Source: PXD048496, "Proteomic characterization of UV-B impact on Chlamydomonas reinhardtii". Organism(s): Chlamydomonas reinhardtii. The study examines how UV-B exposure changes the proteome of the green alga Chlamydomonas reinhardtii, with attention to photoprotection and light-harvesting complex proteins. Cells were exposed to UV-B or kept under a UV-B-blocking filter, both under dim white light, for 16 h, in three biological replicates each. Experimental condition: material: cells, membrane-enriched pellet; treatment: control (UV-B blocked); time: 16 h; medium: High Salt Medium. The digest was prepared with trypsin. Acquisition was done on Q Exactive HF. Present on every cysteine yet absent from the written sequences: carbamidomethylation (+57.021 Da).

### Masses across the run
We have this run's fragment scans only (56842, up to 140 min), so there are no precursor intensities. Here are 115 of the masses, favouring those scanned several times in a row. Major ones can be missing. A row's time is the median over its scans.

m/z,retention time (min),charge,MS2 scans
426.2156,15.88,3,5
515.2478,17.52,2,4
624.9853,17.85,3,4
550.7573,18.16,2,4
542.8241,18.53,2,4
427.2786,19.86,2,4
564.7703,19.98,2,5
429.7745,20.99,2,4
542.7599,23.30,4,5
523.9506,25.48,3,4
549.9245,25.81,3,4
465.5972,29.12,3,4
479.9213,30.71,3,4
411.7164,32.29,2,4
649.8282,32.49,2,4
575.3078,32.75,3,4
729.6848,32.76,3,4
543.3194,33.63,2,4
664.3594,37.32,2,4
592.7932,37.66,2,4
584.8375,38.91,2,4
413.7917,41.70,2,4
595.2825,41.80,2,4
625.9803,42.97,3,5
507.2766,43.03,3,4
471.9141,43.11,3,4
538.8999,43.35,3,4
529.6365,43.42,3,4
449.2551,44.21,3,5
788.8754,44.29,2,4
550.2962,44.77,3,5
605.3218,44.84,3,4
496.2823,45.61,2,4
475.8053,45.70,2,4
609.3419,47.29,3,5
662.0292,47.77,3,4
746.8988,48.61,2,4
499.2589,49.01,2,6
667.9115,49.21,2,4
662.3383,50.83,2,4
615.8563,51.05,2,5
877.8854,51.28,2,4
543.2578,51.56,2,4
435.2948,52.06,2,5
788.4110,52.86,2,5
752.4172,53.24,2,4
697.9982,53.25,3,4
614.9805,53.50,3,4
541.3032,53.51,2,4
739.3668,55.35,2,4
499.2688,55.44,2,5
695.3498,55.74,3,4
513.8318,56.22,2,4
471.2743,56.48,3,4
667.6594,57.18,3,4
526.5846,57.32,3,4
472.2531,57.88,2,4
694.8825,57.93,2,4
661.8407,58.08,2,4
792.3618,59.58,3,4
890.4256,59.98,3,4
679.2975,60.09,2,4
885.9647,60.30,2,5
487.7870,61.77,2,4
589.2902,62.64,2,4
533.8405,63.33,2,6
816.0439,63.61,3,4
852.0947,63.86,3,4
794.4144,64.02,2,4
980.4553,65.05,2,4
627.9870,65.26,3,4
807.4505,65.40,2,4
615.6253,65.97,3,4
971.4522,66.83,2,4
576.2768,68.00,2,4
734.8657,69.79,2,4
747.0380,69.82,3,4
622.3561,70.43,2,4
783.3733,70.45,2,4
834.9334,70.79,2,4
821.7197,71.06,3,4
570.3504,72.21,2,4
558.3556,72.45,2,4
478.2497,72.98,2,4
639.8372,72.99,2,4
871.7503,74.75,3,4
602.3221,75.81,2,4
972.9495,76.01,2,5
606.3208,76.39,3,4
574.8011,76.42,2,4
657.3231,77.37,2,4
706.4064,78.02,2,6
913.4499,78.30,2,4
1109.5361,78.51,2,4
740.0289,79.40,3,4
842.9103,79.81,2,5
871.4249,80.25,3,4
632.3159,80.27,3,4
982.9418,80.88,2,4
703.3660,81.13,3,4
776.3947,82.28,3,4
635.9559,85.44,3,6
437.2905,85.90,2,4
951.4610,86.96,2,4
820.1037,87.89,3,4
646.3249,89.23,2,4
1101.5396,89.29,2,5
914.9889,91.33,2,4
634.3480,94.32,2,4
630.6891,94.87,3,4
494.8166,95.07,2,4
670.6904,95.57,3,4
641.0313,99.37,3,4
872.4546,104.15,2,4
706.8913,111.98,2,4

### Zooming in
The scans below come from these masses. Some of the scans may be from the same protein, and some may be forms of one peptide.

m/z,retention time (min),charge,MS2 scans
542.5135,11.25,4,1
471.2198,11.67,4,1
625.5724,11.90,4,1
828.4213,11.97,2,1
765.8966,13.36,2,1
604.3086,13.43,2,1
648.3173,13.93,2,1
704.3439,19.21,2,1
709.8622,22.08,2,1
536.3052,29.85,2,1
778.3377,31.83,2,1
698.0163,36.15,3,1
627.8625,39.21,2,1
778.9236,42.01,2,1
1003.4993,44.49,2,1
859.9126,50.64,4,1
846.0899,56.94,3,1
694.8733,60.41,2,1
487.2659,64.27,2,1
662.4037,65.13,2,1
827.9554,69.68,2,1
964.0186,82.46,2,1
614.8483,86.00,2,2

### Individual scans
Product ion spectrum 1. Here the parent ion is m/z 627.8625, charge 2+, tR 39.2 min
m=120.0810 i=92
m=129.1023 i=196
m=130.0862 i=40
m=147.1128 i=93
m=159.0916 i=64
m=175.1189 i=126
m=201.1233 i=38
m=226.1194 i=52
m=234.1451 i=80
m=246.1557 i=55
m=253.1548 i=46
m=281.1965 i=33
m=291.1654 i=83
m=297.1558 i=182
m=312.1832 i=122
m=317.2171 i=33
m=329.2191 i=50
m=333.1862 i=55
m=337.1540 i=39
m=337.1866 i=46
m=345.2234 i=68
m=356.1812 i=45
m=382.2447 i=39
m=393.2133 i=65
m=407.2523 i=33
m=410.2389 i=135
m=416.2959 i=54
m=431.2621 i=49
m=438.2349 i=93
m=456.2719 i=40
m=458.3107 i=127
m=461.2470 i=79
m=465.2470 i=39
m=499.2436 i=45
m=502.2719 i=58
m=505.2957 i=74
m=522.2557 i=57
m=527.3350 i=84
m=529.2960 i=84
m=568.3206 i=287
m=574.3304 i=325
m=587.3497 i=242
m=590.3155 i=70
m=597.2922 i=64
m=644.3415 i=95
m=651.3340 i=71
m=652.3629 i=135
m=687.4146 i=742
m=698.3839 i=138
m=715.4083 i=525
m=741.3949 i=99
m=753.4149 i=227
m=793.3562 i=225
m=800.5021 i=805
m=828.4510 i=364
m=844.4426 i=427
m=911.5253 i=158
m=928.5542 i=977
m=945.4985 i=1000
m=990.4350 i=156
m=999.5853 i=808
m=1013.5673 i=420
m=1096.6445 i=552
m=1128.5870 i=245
Candidates, best first:
- SAPAQLLLQASR | 99%
Protein: Plastid lipid-associated protein/fibrillin conserved domain-containing protein (CHLRE_12g503350v5, A8IJK0)
Labelled peaks:
y(1)	175.1189
int. PAQ	297.1558
y(3)	333.1862
int. PAQL	410.2389
y(8)-NH3²⁺	456.2719
y(4)	461.2470
y(5)	574.3304
y(6)	687.4146
y(7)	800.5021
y(8)-NH3	911.5253
y(8)	928.5542
y(9)	999.5853
y(10)	1096.6445

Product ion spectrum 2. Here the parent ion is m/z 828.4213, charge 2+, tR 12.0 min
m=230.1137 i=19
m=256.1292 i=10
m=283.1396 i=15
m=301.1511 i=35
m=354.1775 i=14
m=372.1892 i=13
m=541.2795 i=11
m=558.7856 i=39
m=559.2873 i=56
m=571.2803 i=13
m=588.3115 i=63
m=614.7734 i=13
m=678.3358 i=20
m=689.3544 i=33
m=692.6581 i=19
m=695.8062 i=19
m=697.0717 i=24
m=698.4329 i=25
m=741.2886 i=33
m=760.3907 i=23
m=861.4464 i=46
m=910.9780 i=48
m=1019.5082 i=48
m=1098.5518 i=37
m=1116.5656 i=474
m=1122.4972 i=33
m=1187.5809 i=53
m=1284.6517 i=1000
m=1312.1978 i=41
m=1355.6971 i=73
Candidates, best first:
- SAAAAPAPGTTATPGTTGR | 99%
Protein: Steroid 5-alpha reductase C-terminal domain-containing protein (CHLRE_07g325450v5, A0A2K3DJC3)
Labelled peaks:
b(3)	230.1137
int. PGT	256.1292
b(4)-H2O	283.1396
b(4)	301.1511
b(5)-H2O	354.1775
b(5)	372.1892
y(12)²⁺	558.7856
y(6)-NH3	571.2803
y(6)	588.3115
y(7)	689.3544
y(8)	760.3907
y(9)	861.4464
y(11)	1019.5082
y(12)-H2O	1098.5518
y(12)	1116.5656
y(13)	1187.5809
y(14)	1284.6517
y(15)	1355.6971

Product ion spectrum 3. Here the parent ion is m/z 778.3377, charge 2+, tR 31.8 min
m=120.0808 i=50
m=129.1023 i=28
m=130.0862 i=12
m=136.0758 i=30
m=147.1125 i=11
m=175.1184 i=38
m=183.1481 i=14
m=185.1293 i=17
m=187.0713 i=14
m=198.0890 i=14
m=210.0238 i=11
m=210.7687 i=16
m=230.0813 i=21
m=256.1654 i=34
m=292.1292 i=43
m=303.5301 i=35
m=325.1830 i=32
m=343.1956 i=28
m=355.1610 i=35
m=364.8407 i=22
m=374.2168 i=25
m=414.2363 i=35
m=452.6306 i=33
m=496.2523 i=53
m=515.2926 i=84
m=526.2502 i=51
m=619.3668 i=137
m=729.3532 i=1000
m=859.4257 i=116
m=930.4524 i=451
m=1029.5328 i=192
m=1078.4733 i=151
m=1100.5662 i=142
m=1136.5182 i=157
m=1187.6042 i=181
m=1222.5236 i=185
Candidates, best first:
- DAFSGFSDPEEQAR | 90%
Protein: Glycosyltransferase (CHLRE_07g332500v5, A0A2K3DK17)
Labelled peaks:
imm(F)	120.0808
y(1)	175.1184
b(2)	187.0713
int. FSG	292.1292
y(3)	374.2168
y(6)	729.3532
y(9)	1078.4733
y(11)	1222.5236
Probably co-isolated: LAAISAVAGATDSPGVR/2 at m/z 778.43, with b(2) 185.1293, b(3) 256.1654, y(5) 515.2926, y(9) 859.4257, y(11) 1029.5328, y(12) 1100.5662, y(13) 1187.6042

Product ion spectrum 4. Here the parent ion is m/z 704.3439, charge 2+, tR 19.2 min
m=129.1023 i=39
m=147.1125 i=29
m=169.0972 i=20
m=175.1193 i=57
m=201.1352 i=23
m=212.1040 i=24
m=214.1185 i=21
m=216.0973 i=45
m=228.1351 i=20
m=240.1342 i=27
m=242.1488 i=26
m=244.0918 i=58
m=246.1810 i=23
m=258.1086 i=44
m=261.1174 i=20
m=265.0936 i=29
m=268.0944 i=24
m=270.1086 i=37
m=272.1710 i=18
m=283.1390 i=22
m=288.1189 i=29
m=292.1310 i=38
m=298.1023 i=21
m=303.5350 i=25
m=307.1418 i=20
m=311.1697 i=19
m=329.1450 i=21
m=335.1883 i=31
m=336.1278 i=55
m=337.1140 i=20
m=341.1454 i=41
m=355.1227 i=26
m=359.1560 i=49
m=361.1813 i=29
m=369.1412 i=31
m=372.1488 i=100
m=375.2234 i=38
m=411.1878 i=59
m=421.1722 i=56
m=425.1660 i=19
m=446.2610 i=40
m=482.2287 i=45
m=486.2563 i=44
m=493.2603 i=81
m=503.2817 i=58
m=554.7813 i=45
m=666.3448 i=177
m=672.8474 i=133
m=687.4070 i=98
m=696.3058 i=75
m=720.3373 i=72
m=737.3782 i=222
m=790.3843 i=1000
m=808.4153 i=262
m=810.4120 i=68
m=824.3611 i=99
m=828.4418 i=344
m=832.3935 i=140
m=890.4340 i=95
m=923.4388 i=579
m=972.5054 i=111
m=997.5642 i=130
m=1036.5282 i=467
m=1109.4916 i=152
Candidates, best first:
- NEQLDAAYQEVK | 99%
Protein: YdbS-like PH domain-containing protein (CHLRE_08g358540v5, A0A2K3DG80)
Labelled peaks:
y(1)-H2O	129.1023
y(1)	147.1125
a(2)	216.0973
b(2)	244.0918
y(2)	246.1810
int. DAA	258.1086
b(3)-NH3	355.1227
b(3)	372.1488
y(3)	375.2234
int. YQE	421.1722
y(4)-NH3	486.2563
y(4)	503.2817
y(5)	666.3448
y(6)	737.3782
y(7)	808.4153
y(8)	923.4388
y(9)	1036.5282

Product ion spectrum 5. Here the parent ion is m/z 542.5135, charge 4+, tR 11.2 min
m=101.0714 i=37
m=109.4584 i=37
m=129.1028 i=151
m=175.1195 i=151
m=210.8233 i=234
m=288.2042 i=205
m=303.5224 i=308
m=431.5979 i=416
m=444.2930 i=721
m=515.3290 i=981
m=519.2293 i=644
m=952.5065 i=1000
Candidates, best first:
- [Gln->pyro-Glu]-QQAAHHAEHTPASSSEAGVIR | 90%
Protein: Uncharacterized protein (CHLRE_02g087100v5, A0A2K3E100)
Labelled peaks:
imm(Q)	101.0714
y(1)	175.1195
y(2)	288.2042
y(4)	444.2930
y(5)	515.3290
b(5)	519.2293

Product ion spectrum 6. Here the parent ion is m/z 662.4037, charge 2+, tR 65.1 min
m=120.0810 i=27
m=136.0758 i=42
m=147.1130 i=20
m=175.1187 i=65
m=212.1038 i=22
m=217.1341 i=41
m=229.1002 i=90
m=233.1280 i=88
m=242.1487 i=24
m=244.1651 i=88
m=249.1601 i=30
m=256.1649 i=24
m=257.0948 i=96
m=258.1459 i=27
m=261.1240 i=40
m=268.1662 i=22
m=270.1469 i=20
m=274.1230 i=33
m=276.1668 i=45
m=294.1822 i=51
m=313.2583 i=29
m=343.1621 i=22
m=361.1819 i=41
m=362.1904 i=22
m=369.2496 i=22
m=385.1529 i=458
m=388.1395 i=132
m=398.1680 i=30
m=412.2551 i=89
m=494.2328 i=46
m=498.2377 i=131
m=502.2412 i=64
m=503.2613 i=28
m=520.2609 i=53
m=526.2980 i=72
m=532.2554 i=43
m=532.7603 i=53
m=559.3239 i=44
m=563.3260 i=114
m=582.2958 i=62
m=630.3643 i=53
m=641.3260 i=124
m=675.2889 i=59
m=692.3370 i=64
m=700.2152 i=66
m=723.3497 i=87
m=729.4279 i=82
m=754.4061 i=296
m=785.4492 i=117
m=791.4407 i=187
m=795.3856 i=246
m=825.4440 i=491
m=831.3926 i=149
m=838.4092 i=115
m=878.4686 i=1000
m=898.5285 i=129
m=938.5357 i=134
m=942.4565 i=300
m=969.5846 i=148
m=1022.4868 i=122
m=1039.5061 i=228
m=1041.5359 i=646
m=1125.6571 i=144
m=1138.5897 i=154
Candidates, best first:
- VVGVAIAPLLDTR | 90%
Protein: 3'-5' exonuclease domain-containing protein (CHLRE_17g708850v5, A0A2K3CPF2)
Labelled peaks:
y(1)	175.1187
b(3)	256.1649
y(2)	276.1668
y(11)²⁺	563.3260
y(7)	785.4492
y(8)	898.5285
y(9)	969.5846
y(11)	1125.6571

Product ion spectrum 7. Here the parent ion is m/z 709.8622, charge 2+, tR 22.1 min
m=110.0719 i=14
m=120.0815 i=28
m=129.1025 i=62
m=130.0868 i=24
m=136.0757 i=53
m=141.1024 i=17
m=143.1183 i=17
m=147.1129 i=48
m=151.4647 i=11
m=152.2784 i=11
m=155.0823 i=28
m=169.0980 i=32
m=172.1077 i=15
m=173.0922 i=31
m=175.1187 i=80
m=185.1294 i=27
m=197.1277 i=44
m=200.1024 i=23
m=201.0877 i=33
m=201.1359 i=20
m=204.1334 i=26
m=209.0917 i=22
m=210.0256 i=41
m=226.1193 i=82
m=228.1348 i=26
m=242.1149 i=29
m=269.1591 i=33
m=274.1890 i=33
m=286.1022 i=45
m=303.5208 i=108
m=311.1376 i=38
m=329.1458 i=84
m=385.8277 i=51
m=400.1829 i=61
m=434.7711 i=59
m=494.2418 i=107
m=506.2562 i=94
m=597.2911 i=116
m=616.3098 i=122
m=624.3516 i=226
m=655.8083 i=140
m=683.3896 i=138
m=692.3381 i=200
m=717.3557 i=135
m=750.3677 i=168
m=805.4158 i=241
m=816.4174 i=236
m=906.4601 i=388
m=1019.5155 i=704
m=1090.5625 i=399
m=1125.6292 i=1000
Candidates, best first:
- AEQALTDALNSTGK | 99%
Protein: threonine--tRNA ligase (CHLRE_06g273300v5, A0A2K3DNH7)
Labelled peaks:
y(1)-H2O	129.1025
y(1)-NH3	130.0868
y(1)	147.1129
a(2)	173.0922
b(2)	201.0877
y(2)	204.1334
b(3)-H2O	311.1376
b(3)	329.1458
b(4)	400.1829
y(5)	506.2562
b(6)-NH3	597.2911
y(8)	805.4158
y(9)	906.4601
y(11)	1090.5625

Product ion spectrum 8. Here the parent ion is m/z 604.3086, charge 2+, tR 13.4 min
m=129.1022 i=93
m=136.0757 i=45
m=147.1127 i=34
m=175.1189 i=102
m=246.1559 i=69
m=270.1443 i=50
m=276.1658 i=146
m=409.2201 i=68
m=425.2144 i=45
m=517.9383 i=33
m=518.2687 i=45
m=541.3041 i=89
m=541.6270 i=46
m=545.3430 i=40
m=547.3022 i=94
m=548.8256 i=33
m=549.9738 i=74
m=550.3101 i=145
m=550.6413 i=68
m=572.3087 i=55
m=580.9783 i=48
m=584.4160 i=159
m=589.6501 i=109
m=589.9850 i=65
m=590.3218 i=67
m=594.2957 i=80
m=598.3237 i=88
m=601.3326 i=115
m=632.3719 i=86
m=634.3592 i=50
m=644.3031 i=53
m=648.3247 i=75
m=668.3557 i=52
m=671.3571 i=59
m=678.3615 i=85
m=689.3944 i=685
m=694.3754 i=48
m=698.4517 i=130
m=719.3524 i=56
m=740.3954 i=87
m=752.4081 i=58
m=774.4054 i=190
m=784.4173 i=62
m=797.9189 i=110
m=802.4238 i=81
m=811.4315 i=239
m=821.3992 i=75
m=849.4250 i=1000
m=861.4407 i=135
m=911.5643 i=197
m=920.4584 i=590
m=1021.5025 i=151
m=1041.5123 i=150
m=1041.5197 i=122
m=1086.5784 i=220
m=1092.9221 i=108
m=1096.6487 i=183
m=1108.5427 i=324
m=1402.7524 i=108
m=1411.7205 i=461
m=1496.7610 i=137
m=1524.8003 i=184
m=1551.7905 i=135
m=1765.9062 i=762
Candidates, best first:
- VSTACGSSVLAR | 99%
Protein: FAD dependent oxidoreductase domain-containing protein (CHLRE_06g310950v5, A0A2K3DRP2)
Labelled peaks:
y(1)	175.1189
y(2)	246.1559
b(3)-H2O	270.1443
y(8)²⁺	425.2144
y(5)	545.3430
y(6)	632.3719
y(7)	689.3944
y(8)	849.4250
y(9)	920.4584
y(10)	1021.5025
y(11)	1108.5427

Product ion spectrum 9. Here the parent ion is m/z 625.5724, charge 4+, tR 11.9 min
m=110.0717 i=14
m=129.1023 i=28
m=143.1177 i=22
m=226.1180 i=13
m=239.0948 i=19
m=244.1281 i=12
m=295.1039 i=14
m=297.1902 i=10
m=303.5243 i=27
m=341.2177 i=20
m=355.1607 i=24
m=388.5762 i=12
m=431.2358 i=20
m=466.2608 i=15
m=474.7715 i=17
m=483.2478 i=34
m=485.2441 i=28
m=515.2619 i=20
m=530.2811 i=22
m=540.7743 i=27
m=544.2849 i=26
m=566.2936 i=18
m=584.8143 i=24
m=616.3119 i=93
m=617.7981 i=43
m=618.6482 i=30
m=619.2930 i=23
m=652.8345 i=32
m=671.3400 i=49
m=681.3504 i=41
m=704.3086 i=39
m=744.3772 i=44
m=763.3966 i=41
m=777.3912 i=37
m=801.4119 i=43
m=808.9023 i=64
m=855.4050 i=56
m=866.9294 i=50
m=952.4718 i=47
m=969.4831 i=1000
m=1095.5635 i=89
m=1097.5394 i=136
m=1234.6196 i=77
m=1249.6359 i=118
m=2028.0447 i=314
Candidates, best first:
- VAATEPAKDAPTLHQPQQGQGQAR | 90%
Protein: RRM domain-containing protein (CHLRE_02g095101v5, A0A2K3E1R0)
Labelled peaks:
imm(H)	110.0717
a(2)	143.1177
int. QP	226.1180
int. KD	244.1281
int. PAK	297.1902
y(4)	431.2358
y(9)²⁺	485.2441
y(6)	616.3119
y(11)²⁺	617.7981
y(7)	744.3772
y(15)²⁺	808.9023
y(8)-NH3	855.4050
y(9)-NH3	952.4718
y(9)	969.4831
y(10)	1097.5394
y(11)	1234.6196
y(19)	2028.0447

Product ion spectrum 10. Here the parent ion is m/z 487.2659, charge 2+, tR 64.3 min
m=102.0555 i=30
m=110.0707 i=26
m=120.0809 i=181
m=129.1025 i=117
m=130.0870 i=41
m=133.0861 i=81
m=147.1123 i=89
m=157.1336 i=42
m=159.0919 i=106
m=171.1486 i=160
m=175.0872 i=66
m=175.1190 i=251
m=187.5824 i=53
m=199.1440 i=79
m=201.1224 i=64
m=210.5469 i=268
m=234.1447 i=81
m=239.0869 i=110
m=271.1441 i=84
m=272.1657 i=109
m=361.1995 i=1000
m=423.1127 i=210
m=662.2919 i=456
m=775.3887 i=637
Candidates, best first:
- VVLWDWR | 95%
Protein: Ion transport domain-containing protein (CHLRE_10g434600v5, A0A2K3DA34)
Labelled peaks:
imm(W)	159.0919
a(2)	171.1486
y(1)	175.1190
b(2)	199.1440
y(2)	361.1995
y(5)	775.3887

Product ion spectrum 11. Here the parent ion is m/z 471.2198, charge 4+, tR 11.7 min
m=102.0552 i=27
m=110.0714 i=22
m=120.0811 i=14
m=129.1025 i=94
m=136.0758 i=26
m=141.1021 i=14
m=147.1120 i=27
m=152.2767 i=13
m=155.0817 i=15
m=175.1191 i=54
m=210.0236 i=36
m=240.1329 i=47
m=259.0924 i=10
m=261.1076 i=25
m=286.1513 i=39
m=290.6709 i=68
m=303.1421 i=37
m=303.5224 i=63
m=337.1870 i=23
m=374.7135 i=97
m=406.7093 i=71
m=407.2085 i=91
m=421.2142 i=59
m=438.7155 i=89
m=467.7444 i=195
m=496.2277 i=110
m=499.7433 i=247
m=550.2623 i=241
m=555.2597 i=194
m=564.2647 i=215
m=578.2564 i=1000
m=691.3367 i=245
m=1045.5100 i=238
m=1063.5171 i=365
Candidates, best first:
- YREEIEADM[Oxidation]M[Oxidation]PGRPR | 90%
Protein: Ribosome-binding factor A (CHLRE_02g145000v5, A0A2K3E3V8)
Labelled peaks:
imm(E)	102.0552
imm(Y)	136.0758
y(1)	175.1191
b(2)-NH3	303.1421
a(3)	421.2142
y(7)²⁺	438.7155
y(8)²⁺	496.2277
a(4)	550.2623
b(4)	578.2564
b(5)	691.3367

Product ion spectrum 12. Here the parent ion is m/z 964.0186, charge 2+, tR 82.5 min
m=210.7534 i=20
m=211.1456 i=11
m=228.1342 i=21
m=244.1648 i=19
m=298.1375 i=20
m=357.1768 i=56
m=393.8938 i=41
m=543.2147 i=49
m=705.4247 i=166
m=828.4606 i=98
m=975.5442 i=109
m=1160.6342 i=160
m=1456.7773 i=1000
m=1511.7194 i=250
Candidates, best first:
- VQELPEAALFLATPEAAR isolated at M+1 | 90%
Protein: 1-phosphatidylinositol 4-kinase (CHLRE_05g245550v5, A0A2K3DS70)
Labelled peaks:
int. LP	211.1456
b(2)	228.1342
int. PEA	298.1375
b(3)	357.1768
y(8)	828.4606
y(14)	1456.7773

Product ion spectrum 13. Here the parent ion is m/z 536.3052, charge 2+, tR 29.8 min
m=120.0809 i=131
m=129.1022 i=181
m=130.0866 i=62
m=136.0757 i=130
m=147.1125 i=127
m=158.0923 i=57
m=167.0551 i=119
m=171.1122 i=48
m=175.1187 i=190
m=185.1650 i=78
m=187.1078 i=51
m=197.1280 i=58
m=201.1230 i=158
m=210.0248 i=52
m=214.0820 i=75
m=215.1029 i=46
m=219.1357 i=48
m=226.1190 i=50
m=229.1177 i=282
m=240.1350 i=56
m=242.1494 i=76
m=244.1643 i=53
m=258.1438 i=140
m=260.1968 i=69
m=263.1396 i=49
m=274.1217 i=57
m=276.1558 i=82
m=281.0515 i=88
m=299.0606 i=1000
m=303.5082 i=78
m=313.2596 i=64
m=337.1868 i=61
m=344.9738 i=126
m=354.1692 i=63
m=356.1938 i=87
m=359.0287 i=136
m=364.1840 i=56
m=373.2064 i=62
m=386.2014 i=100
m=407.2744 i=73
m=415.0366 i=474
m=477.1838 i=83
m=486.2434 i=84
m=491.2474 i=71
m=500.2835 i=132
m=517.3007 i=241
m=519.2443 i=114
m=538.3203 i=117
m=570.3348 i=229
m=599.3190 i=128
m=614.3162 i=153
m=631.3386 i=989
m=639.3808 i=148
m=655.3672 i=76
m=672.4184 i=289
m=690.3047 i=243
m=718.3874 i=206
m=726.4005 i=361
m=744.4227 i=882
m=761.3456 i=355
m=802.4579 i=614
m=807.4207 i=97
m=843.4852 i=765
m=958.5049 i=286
Candidates, best first:
- LDVINLQEK | 99%
Protein: 28 kDa inner dynein arm light chain, axonemal (IDA4, Q39604)
Labelled peaks:
y(1)-H2O	129.1022
y(1)-NH3	130.0866
y(1)	147.1125
a(2)	201.1230
b(2)	229.1177
y(2)-H2O	258.1438
y(2)	276.1558
int. NLQ	356.1938
y(3)-H2O	386.2014
y(4)	517.3007
y(5)-NH3	614.3162
y(5)	631.3386
y(6)-H2O	726.4005
y(6)	744.4227
y(7)	843.4852
y(8)	958.5049

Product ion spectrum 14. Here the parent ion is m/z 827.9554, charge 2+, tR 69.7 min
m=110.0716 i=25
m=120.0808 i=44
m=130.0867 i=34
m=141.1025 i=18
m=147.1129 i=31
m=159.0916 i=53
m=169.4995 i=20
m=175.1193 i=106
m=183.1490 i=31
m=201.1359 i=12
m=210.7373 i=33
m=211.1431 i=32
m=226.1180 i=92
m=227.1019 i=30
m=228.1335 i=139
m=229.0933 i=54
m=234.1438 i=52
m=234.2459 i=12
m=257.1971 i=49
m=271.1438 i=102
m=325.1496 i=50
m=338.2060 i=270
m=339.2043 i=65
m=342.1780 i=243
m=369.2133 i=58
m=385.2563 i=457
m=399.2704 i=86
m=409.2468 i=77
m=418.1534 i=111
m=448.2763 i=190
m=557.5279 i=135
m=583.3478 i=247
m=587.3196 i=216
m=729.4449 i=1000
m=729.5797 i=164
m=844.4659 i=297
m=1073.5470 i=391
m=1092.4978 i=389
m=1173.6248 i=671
Candidates, best first:
- INNLQDIDPLATLSK | 99%
Protein: U2A'/phosphoprotein 32 family A C-terminal domain-containing protein (CHLRE_16g679600v5, A0A2K3CV63)
Labelled peaks:
y(1)-NH3	130.0867
y(1)	147.1129
b(2)	228.1335
y(2)	234.1438
b(3)-NH3	325.1496
b(3)	342.1780
y(4)	448.2763
y(7)	729.4449
y(8)	844.4659

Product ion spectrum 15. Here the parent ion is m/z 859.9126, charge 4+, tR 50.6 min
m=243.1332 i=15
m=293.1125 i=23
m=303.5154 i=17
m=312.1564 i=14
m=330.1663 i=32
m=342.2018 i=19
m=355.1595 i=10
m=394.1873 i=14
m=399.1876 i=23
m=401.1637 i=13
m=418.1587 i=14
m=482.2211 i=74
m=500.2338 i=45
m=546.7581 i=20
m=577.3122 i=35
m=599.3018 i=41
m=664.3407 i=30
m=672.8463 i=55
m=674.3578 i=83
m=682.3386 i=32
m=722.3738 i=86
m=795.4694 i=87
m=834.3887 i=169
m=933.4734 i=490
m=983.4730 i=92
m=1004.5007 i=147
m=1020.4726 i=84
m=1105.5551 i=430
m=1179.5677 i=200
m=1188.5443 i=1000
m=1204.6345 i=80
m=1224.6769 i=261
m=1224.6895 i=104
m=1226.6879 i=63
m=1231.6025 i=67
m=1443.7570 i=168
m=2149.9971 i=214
Candidates, best first:
- LSAEAGHTVEHVLVYENDNAVPAADCPFTPGR | 90%
Protein: acetate--CoA ligase (CHLRE_01g055408v5, A8JCQ8)
Labelled peaks:
int. YE	293.1125
int. TVE-H2O	312.1564
int. TVE	330.1663
int. PAAD	355.1595
y(5)	577.3122
b(13)²⁺	672.8463
y(6)	674.3578
b(14)²⁺	722.3738
y(7)	834.3887
y(11)	1188.5443
b(12)	1231.6025
b(14)	1443.7570
b(20)	2149.9971

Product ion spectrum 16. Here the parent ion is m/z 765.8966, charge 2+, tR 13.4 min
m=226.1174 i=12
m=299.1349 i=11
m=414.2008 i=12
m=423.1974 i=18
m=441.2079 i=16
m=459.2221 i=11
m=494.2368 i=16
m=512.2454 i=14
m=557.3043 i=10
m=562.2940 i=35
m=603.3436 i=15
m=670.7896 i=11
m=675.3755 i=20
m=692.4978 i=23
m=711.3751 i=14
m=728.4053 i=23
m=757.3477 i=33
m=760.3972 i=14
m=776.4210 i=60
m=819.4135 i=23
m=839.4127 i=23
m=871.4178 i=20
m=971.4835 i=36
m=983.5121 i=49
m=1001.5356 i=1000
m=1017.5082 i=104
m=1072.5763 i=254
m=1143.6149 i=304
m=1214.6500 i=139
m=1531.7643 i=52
Candidates, best first:
- GSTAAAAPQTLTASGAR | 90%
Protein: RRM domain-containing protein (CHLRE_02g095101v5, A0A2K3E1R0)
Labelled peaks:
int. PQ	226.1174
b(4)-H2O	299.1349
b(6)-H2O	441.2079
b(6)	459.2221
b(7)-H2O	512.2454
y(6)	562.2940
y(7)	675.3755
y(8)	776.4210
y(10)-H2O	983.5121
y(10)	1001.5356
y(11)	1072.5763
y(12)	1143.6149
y(13)	1214.6500

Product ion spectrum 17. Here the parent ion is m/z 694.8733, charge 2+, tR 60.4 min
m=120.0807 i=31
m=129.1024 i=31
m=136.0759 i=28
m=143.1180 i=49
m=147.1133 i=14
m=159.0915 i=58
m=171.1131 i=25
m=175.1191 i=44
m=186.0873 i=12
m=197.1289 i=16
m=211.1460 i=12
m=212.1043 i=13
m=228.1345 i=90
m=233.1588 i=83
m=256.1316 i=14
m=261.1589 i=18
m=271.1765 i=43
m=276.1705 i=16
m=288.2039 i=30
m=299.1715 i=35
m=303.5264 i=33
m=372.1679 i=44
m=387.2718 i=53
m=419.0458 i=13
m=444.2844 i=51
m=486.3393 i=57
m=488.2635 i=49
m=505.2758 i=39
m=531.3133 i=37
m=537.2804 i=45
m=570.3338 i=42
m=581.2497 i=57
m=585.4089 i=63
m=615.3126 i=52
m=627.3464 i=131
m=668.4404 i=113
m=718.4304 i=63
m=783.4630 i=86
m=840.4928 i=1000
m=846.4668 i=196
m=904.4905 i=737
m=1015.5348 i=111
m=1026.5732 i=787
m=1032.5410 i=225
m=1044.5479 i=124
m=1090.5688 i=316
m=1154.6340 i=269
Candidates, best first:
- GIGAWGDM[Oxidation]VVVLR | 99%
Protein: YdbS-like PH domain-containing protein (CHLRE_08g358540v5, A0A2K3DG80)
Labelled peaks:
a(2)	143.1180
imm(W)	159.0915
b(2)	171.1131
y(1)	175.1191
b(3)	228.1345
y(2)-NH3	271.1765
y(2)	288.2039
b(4)	299.1715
int. GAWG	372.1679
y(3)	387.2718
y(4)	486.3393
y(9)-NH3²⁺	537.2804
y(5)	585.4089
y(8)-CH4SO	840.4928
y(8)	904.4905
y(9)-CH4SO	1026.5732
y(9)	1090.5688
y(11)-CH4SO	1154.6340

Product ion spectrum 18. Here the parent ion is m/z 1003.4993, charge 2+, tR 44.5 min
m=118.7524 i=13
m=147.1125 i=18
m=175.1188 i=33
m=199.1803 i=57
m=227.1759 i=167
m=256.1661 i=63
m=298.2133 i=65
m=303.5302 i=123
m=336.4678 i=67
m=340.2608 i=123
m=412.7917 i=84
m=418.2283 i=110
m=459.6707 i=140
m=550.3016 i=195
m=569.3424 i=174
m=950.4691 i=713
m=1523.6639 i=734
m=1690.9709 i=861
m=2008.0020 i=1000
Candidates, best first:
- LLLAAAEEEDGSGGAAANFAK isolated at M+1 | 90%
Protein: PUM-HD domain-containing protein (CHLRE_12g528950v5, A0A2K3D4N6)
Labelled peaks:
y(1)	147.1125
a(2)	199.1803
b(2)	227.1759
int. LAA	256.1661
int. LLA	298.2133
b(3)	340.2608
y(5)	550.3016
y(11)	950.4691
y(16)	1523.6639

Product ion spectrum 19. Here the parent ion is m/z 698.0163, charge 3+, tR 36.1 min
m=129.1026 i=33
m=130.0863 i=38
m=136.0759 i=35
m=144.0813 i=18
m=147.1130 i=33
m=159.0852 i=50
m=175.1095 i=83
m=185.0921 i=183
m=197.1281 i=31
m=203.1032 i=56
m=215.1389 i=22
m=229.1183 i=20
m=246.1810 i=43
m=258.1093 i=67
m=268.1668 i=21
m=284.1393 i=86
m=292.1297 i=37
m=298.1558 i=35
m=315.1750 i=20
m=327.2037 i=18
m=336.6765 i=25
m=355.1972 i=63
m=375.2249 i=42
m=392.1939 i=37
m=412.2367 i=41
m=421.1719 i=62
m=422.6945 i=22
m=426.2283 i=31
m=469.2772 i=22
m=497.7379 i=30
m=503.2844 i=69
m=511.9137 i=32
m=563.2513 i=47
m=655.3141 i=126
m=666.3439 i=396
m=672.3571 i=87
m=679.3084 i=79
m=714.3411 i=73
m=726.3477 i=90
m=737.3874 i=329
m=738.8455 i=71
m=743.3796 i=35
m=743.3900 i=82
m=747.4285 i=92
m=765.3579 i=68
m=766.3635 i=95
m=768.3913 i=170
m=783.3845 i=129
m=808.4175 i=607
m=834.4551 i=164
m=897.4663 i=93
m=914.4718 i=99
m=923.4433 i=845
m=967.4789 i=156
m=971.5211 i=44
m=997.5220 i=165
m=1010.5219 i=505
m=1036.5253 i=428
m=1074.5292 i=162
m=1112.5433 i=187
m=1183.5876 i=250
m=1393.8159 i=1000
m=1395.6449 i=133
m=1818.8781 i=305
Against scan 4, the neutral mass is about 684.35 Da heavier. Shared peaks include scan 4's y(2), y(3), y(4), y(5), y(6), y(7), y(8) and y(9).
Candidates, best first:
- TTAPWKNEQLDAAYQEVK | 99%
Protein: YdbS-like PH domain-containing protein (CHLRE_08g358540v5, A0A2K3DG80)
Labelled peaks:
y(1)-H2O	129.1026
y(1)-NH3	130.0863
imm(Y)	136.0759
y(1)	147.1130
a(2)	175.1095
b(2)-H2O	185.0921
b(2)	203.1032
int. LD	229.1183
y(2)	246.1810
int. EQ	258.1093
int. PW	284.1393
int. YQ	292.1297
y(3)	375.2249
int. PWK	412.2367
int. YQE	421.1719
y(4)	503.2844
y(5)	666.3439
y(6)	737.3874
y(13)²⁺	768.3913
y(7)	808.4175
y(8)	923.4433
y(9)	1036.5253
y(15)	1818.8781

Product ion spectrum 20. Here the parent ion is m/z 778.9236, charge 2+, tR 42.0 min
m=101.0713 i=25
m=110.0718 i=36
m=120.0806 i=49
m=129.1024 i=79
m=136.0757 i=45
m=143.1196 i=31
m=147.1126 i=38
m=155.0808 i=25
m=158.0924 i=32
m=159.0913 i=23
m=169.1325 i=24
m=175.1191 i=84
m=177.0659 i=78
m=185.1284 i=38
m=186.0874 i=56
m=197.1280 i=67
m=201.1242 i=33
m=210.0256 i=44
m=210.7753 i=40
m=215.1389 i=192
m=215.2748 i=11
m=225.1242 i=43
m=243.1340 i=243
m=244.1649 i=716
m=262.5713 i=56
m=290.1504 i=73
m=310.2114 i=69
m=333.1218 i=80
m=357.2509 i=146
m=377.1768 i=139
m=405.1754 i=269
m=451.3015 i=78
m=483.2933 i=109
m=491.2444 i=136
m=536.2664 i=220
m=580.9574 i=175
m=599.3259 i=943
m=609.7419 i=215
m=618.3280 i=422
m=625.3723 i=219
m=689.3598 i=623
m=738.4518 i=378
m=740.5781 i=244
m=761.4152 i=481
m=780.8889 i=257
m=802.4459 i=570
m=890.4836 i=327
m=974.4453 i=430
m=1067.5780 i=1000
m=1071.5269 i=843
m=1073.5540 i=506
Candidates, best first:
- ELIQDGVIAGGM[Oxidation]IPK | 99%
Protein: acetylglutamate kinase (CHLRE_01g015000v5, A8HPI1)
Labelled peaks:
imm(Q)	101.0713
y(1)-H2O	129.1024
y(1)	147.1126
int. AGG	186.0874
a(2)	215.1389
b(2)-H2O	225.1242
b(2)	243.1340
y(2)	244.1649
int. AGGM[Oxidation]	333.1218
y(3)	357.2509
y(6)	618.3280
y(7)	689.3598
y(8)-CH4SO	738.4518
y(8)	802.4459
y(11)	1073.5540

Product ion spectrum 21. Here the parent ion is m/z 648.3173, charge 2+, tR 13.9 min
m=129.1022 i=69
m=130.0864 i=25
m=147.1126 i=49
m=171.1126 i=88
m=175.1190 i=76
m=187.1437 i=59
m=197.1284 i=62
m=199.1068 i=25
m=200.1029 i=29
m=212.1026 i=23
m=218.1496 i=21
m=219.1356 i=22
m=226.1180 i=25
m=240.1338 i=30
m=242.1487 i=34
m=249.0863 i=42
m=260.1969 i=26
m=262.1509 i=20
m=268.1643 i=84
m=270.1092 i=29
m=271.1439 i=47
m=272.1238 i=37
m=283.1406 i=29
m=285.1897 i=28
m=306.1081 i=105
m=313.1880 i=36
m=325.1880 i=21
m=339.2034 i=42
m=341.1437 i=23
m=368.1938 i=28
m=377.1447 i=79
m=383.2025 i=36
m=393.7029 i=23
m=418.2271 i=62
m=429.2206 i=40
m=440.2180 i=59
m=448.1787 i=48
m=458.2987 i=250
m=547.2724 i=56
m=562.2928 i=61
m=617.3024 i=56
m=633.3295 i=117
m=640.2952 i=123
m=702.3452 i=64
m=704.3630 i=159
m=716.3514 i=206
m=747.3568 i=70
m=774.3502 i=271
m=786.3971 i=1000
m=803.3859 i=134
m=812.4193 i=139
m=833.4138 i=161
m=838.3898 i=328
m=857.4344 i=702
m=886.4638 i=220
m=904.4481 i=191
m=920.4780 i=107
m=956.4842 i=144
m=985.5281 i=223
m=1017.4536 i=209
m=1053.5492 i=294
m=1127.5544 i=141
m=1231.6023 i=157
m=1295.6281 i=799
Candidates, best first:
- [Formyl]-YGGAAM[Oxidation]KDPTLK | 40%
- anything else | 60%
Protein: acetylglutamate kinase (CHLRE_01g015000v5, A8HPI1), if the peptide is right
Labelled peaks:
y(1)-H2O	129.1022
y(1)-NH3	130.0864
y(1)	147.1126
b(2)	249.0863
y(2)	260.1969
b(3)	306.1081
b(4)	377.1447
b(5)	448.1787
y(4)	458.2987
precursor	1295.6281

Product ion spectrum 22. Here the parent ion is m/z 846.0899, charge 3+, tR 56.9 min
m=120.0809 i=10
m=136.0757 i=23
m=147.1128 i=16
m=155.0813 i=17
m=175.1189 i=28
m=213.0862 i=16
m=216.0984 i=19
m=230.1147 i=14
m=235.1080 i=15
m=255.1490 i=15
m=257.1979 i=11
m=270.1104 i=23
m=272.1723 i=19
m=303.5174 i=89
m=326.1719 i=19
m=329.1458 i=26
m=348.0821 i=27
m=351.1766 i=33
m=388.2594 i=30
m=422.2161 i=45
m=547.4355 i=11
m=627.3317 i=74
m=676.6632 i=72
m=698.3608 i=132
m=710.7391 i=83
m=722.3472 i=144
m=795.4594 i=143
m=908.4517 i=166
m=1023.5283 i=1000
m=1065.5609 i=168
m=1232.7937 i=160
Candidates, best first:
- NHVAATQPPSAGGPDLPLDAAFYAR | 90%
Protein: FAD dependent oxidoreductase domain-containing protein (CHLRE_06g310950v5, A0A2K3DRP2)
Labelled peaks:
imm(F)	120.0809
imm(Y)	136.0757
int. GP	155.0813
y(1)	175.1189
int. PD	213.0862
int. SAG	216.0984
int. TQ	230.1147
int. YA	235.1080
int. GPD	270.1104
int. PDL	326.1719
b(3)	351.1766
b(4)	422.2161
y(5)	627.3317
y(6)	698.3608
b(7)	722.3472
y(8)-H2O	908.4517
y(9)	1023.5283

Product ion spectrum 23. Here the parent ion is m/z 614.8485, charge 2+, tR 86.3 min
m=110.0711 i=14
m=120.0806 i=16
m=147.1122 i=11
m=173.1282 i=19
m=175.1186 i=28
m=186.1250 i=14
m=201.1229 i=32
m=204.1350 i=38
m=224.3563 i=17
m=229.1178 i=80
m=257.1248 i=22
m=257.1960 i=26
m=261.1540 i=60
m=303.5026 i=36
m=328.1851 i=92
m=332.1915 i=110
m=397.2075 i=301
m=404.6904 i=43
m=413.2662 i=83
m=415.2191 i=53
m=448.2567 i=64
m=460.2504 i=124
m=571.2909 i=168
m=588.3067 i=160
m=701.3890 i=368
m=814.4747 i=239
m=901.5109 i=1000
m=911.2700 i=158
Candidates, best first:
- [Formyl]-SLVSLIQQAGGK | 90%
Protein: acetylglutamate kinase (CHLRE_01g015000v5, A8HPI1)
Labelled peaks:
y(1)	147.1122
y(2)-H2O	186.1250
a(2)	201.1229
y(2)	204.1350
b(2)	229.1178
int. QQ	257.1248
y(3)	261.1540
b(3)	328.1851
y(4)	332.1915
b(4)-H2O	397.2075
b(4)	415.2191
y(5)	460.2504
y(6)	588.3067
y(7)	701.3890
y(8)	814.4747
y(9)	901.5109

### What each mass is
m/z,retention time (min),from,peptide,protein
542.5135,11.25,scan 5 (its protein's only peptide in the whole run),[Gln->pyro-Glu]-QQAAHHAEHTPASSSEAGVIR,Uncharacterized protein (A0A2K3E100) (rests on one peptide)
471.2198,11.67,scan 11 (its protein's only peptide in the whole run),YREEIEADM[Oxidation]M[Oxidation]PGRPR,Ribosome-binding factor A (A0A2K3E3V8) (rests on one peptide)
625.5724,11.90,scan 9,VAATEPAKDAPTLHQPQQGQGQAR,RRM domain-containing protein (A0A2K3E1R0)
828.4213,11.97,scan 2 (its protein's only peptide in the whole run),SAAAAPAPGTTATPGTTGR,Steroid 5-alpha reductase C-terminal domain-containing protein (A0A2K3DJC3) (rests on one peptide)
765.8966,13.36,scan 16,GSTAAAAPQTLTASGAR,RRM domain-containing protein (A0A2K3E1R0)
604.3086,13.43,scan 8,VSTACGSSVLAR,FAD dependent oxidoreductase domain-containing protein (A0A2K3DRP2)
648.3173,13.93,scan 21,[Formyl]-YGGAAM[Oxidation]KDPTLK (only a guess),"acetylglutamate kinase (A8HPI1), if the peptide is right"
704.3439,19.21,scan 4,NEQLDAAYQEVK,YdbS-like PH domain-containing protein (A0A2K3DG80)
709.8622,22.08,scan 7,AEQALTDALNSTGK,threonine--tRNA ligase (A0A2K3DNH7)
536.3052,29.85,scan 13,LDVINLQEK,IDA4
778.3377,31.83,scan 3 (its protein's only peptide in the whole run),DAFSGFSDPEEQAR,Glycosyltransferase (A0A2K3DK17) (rests on one peptide)
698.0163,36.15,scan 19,TTAPWKNEQLDAAYQEVK,YdbS-like PH domain-containing protein (A0A2K3DG80)
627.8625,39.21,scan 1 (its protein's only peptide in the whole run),SAPAQLLLQASR,Plastid lipid-associated protein/fibrillin conserved domain-containing protein (A8IJK0) (rests on one peptide)
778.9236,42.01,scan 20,ELIQDGVIAGGM[Oxidation]IPK,acetylglutamate kinase (A8HPI1)
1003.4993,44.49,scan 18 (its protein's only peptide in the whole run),LLLAAAEEEDGSGGAAANFAK isolated at M+1,PUM-HD domain-containing protein (A0A2K3D4N6) (rests on one peptide)
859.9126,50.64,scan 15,LSAEAGHTVEHVLVYENDNAVPAADCPFTPGR,acetate--CoA ligase (A8JCQ8)
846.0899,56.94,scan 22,NHVAATQPPSAGGPDLPLDAAFYAR,FAD dependent oxidoreductase domain-containing protein (A0A2K3DRP2)
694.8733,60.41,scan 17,GIGAWGDM[Oxidation]VVVLR,YdbS-like PH domain-containing protein (A0A2K3DG80)
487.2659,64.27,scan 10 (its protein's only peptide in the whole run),VVLWDWR,Ion transport domain-containing protein (A0A2K3DA34) (rests on one peptide)
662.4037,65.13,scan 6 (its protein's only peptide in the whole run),VVGVAIAPLLDTR,3'-5' exonuclease domain-containing protein (A0A2K3CPF2) (rests on one peptide)
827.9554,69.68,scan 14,INNLQDIDPLATLSK,U2A'/phosphoprotein 32 family A C-terminal domain-containing protein (A0A2K3CV63)
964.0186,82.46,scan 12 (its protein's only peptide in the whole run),VQELPEAALFLATPEAAR isolated at M+1,1-phosphatidylinositol 4-kinase (A0A2K3DS70) (rests on one peptide)
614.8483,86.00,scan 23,[Formyl]-SLVSLIQQAGGK,acetylglutamate kinase (A8HPI1)

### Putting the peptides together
- Scans 4, 17 and 19: 3 peptides of YdbS-like PH domain-containing protein (CHLRE_08g358540v5, A0A2K3DG80). These scans cover residues 148-165 and 173-185 of its 247 residues.
- Scans 8 and 22: 2 peptides of FAD dependent oxidoreductase domain-containing protein (CHLRE_06g310950v5, A0A2K3DRP2). These scans cover residues 338-349 and 375-399 of its 567 residues.
- Scans 9 and 16: 2 peptides of RRM domain-containing protein (CHLRE_02g095101v5, A0A2K3E1R0). These scans cover residues 445-461 and 1255-1278 of its 1949 residues.
- Scans 20 and 23: 2 peptides of acetylglutamate kinase (CHLRE_01g015000v5, A8HPI1). These scans cover residues 163-174 and 284-298 of its 340 residues. Scan 21 may belong here too.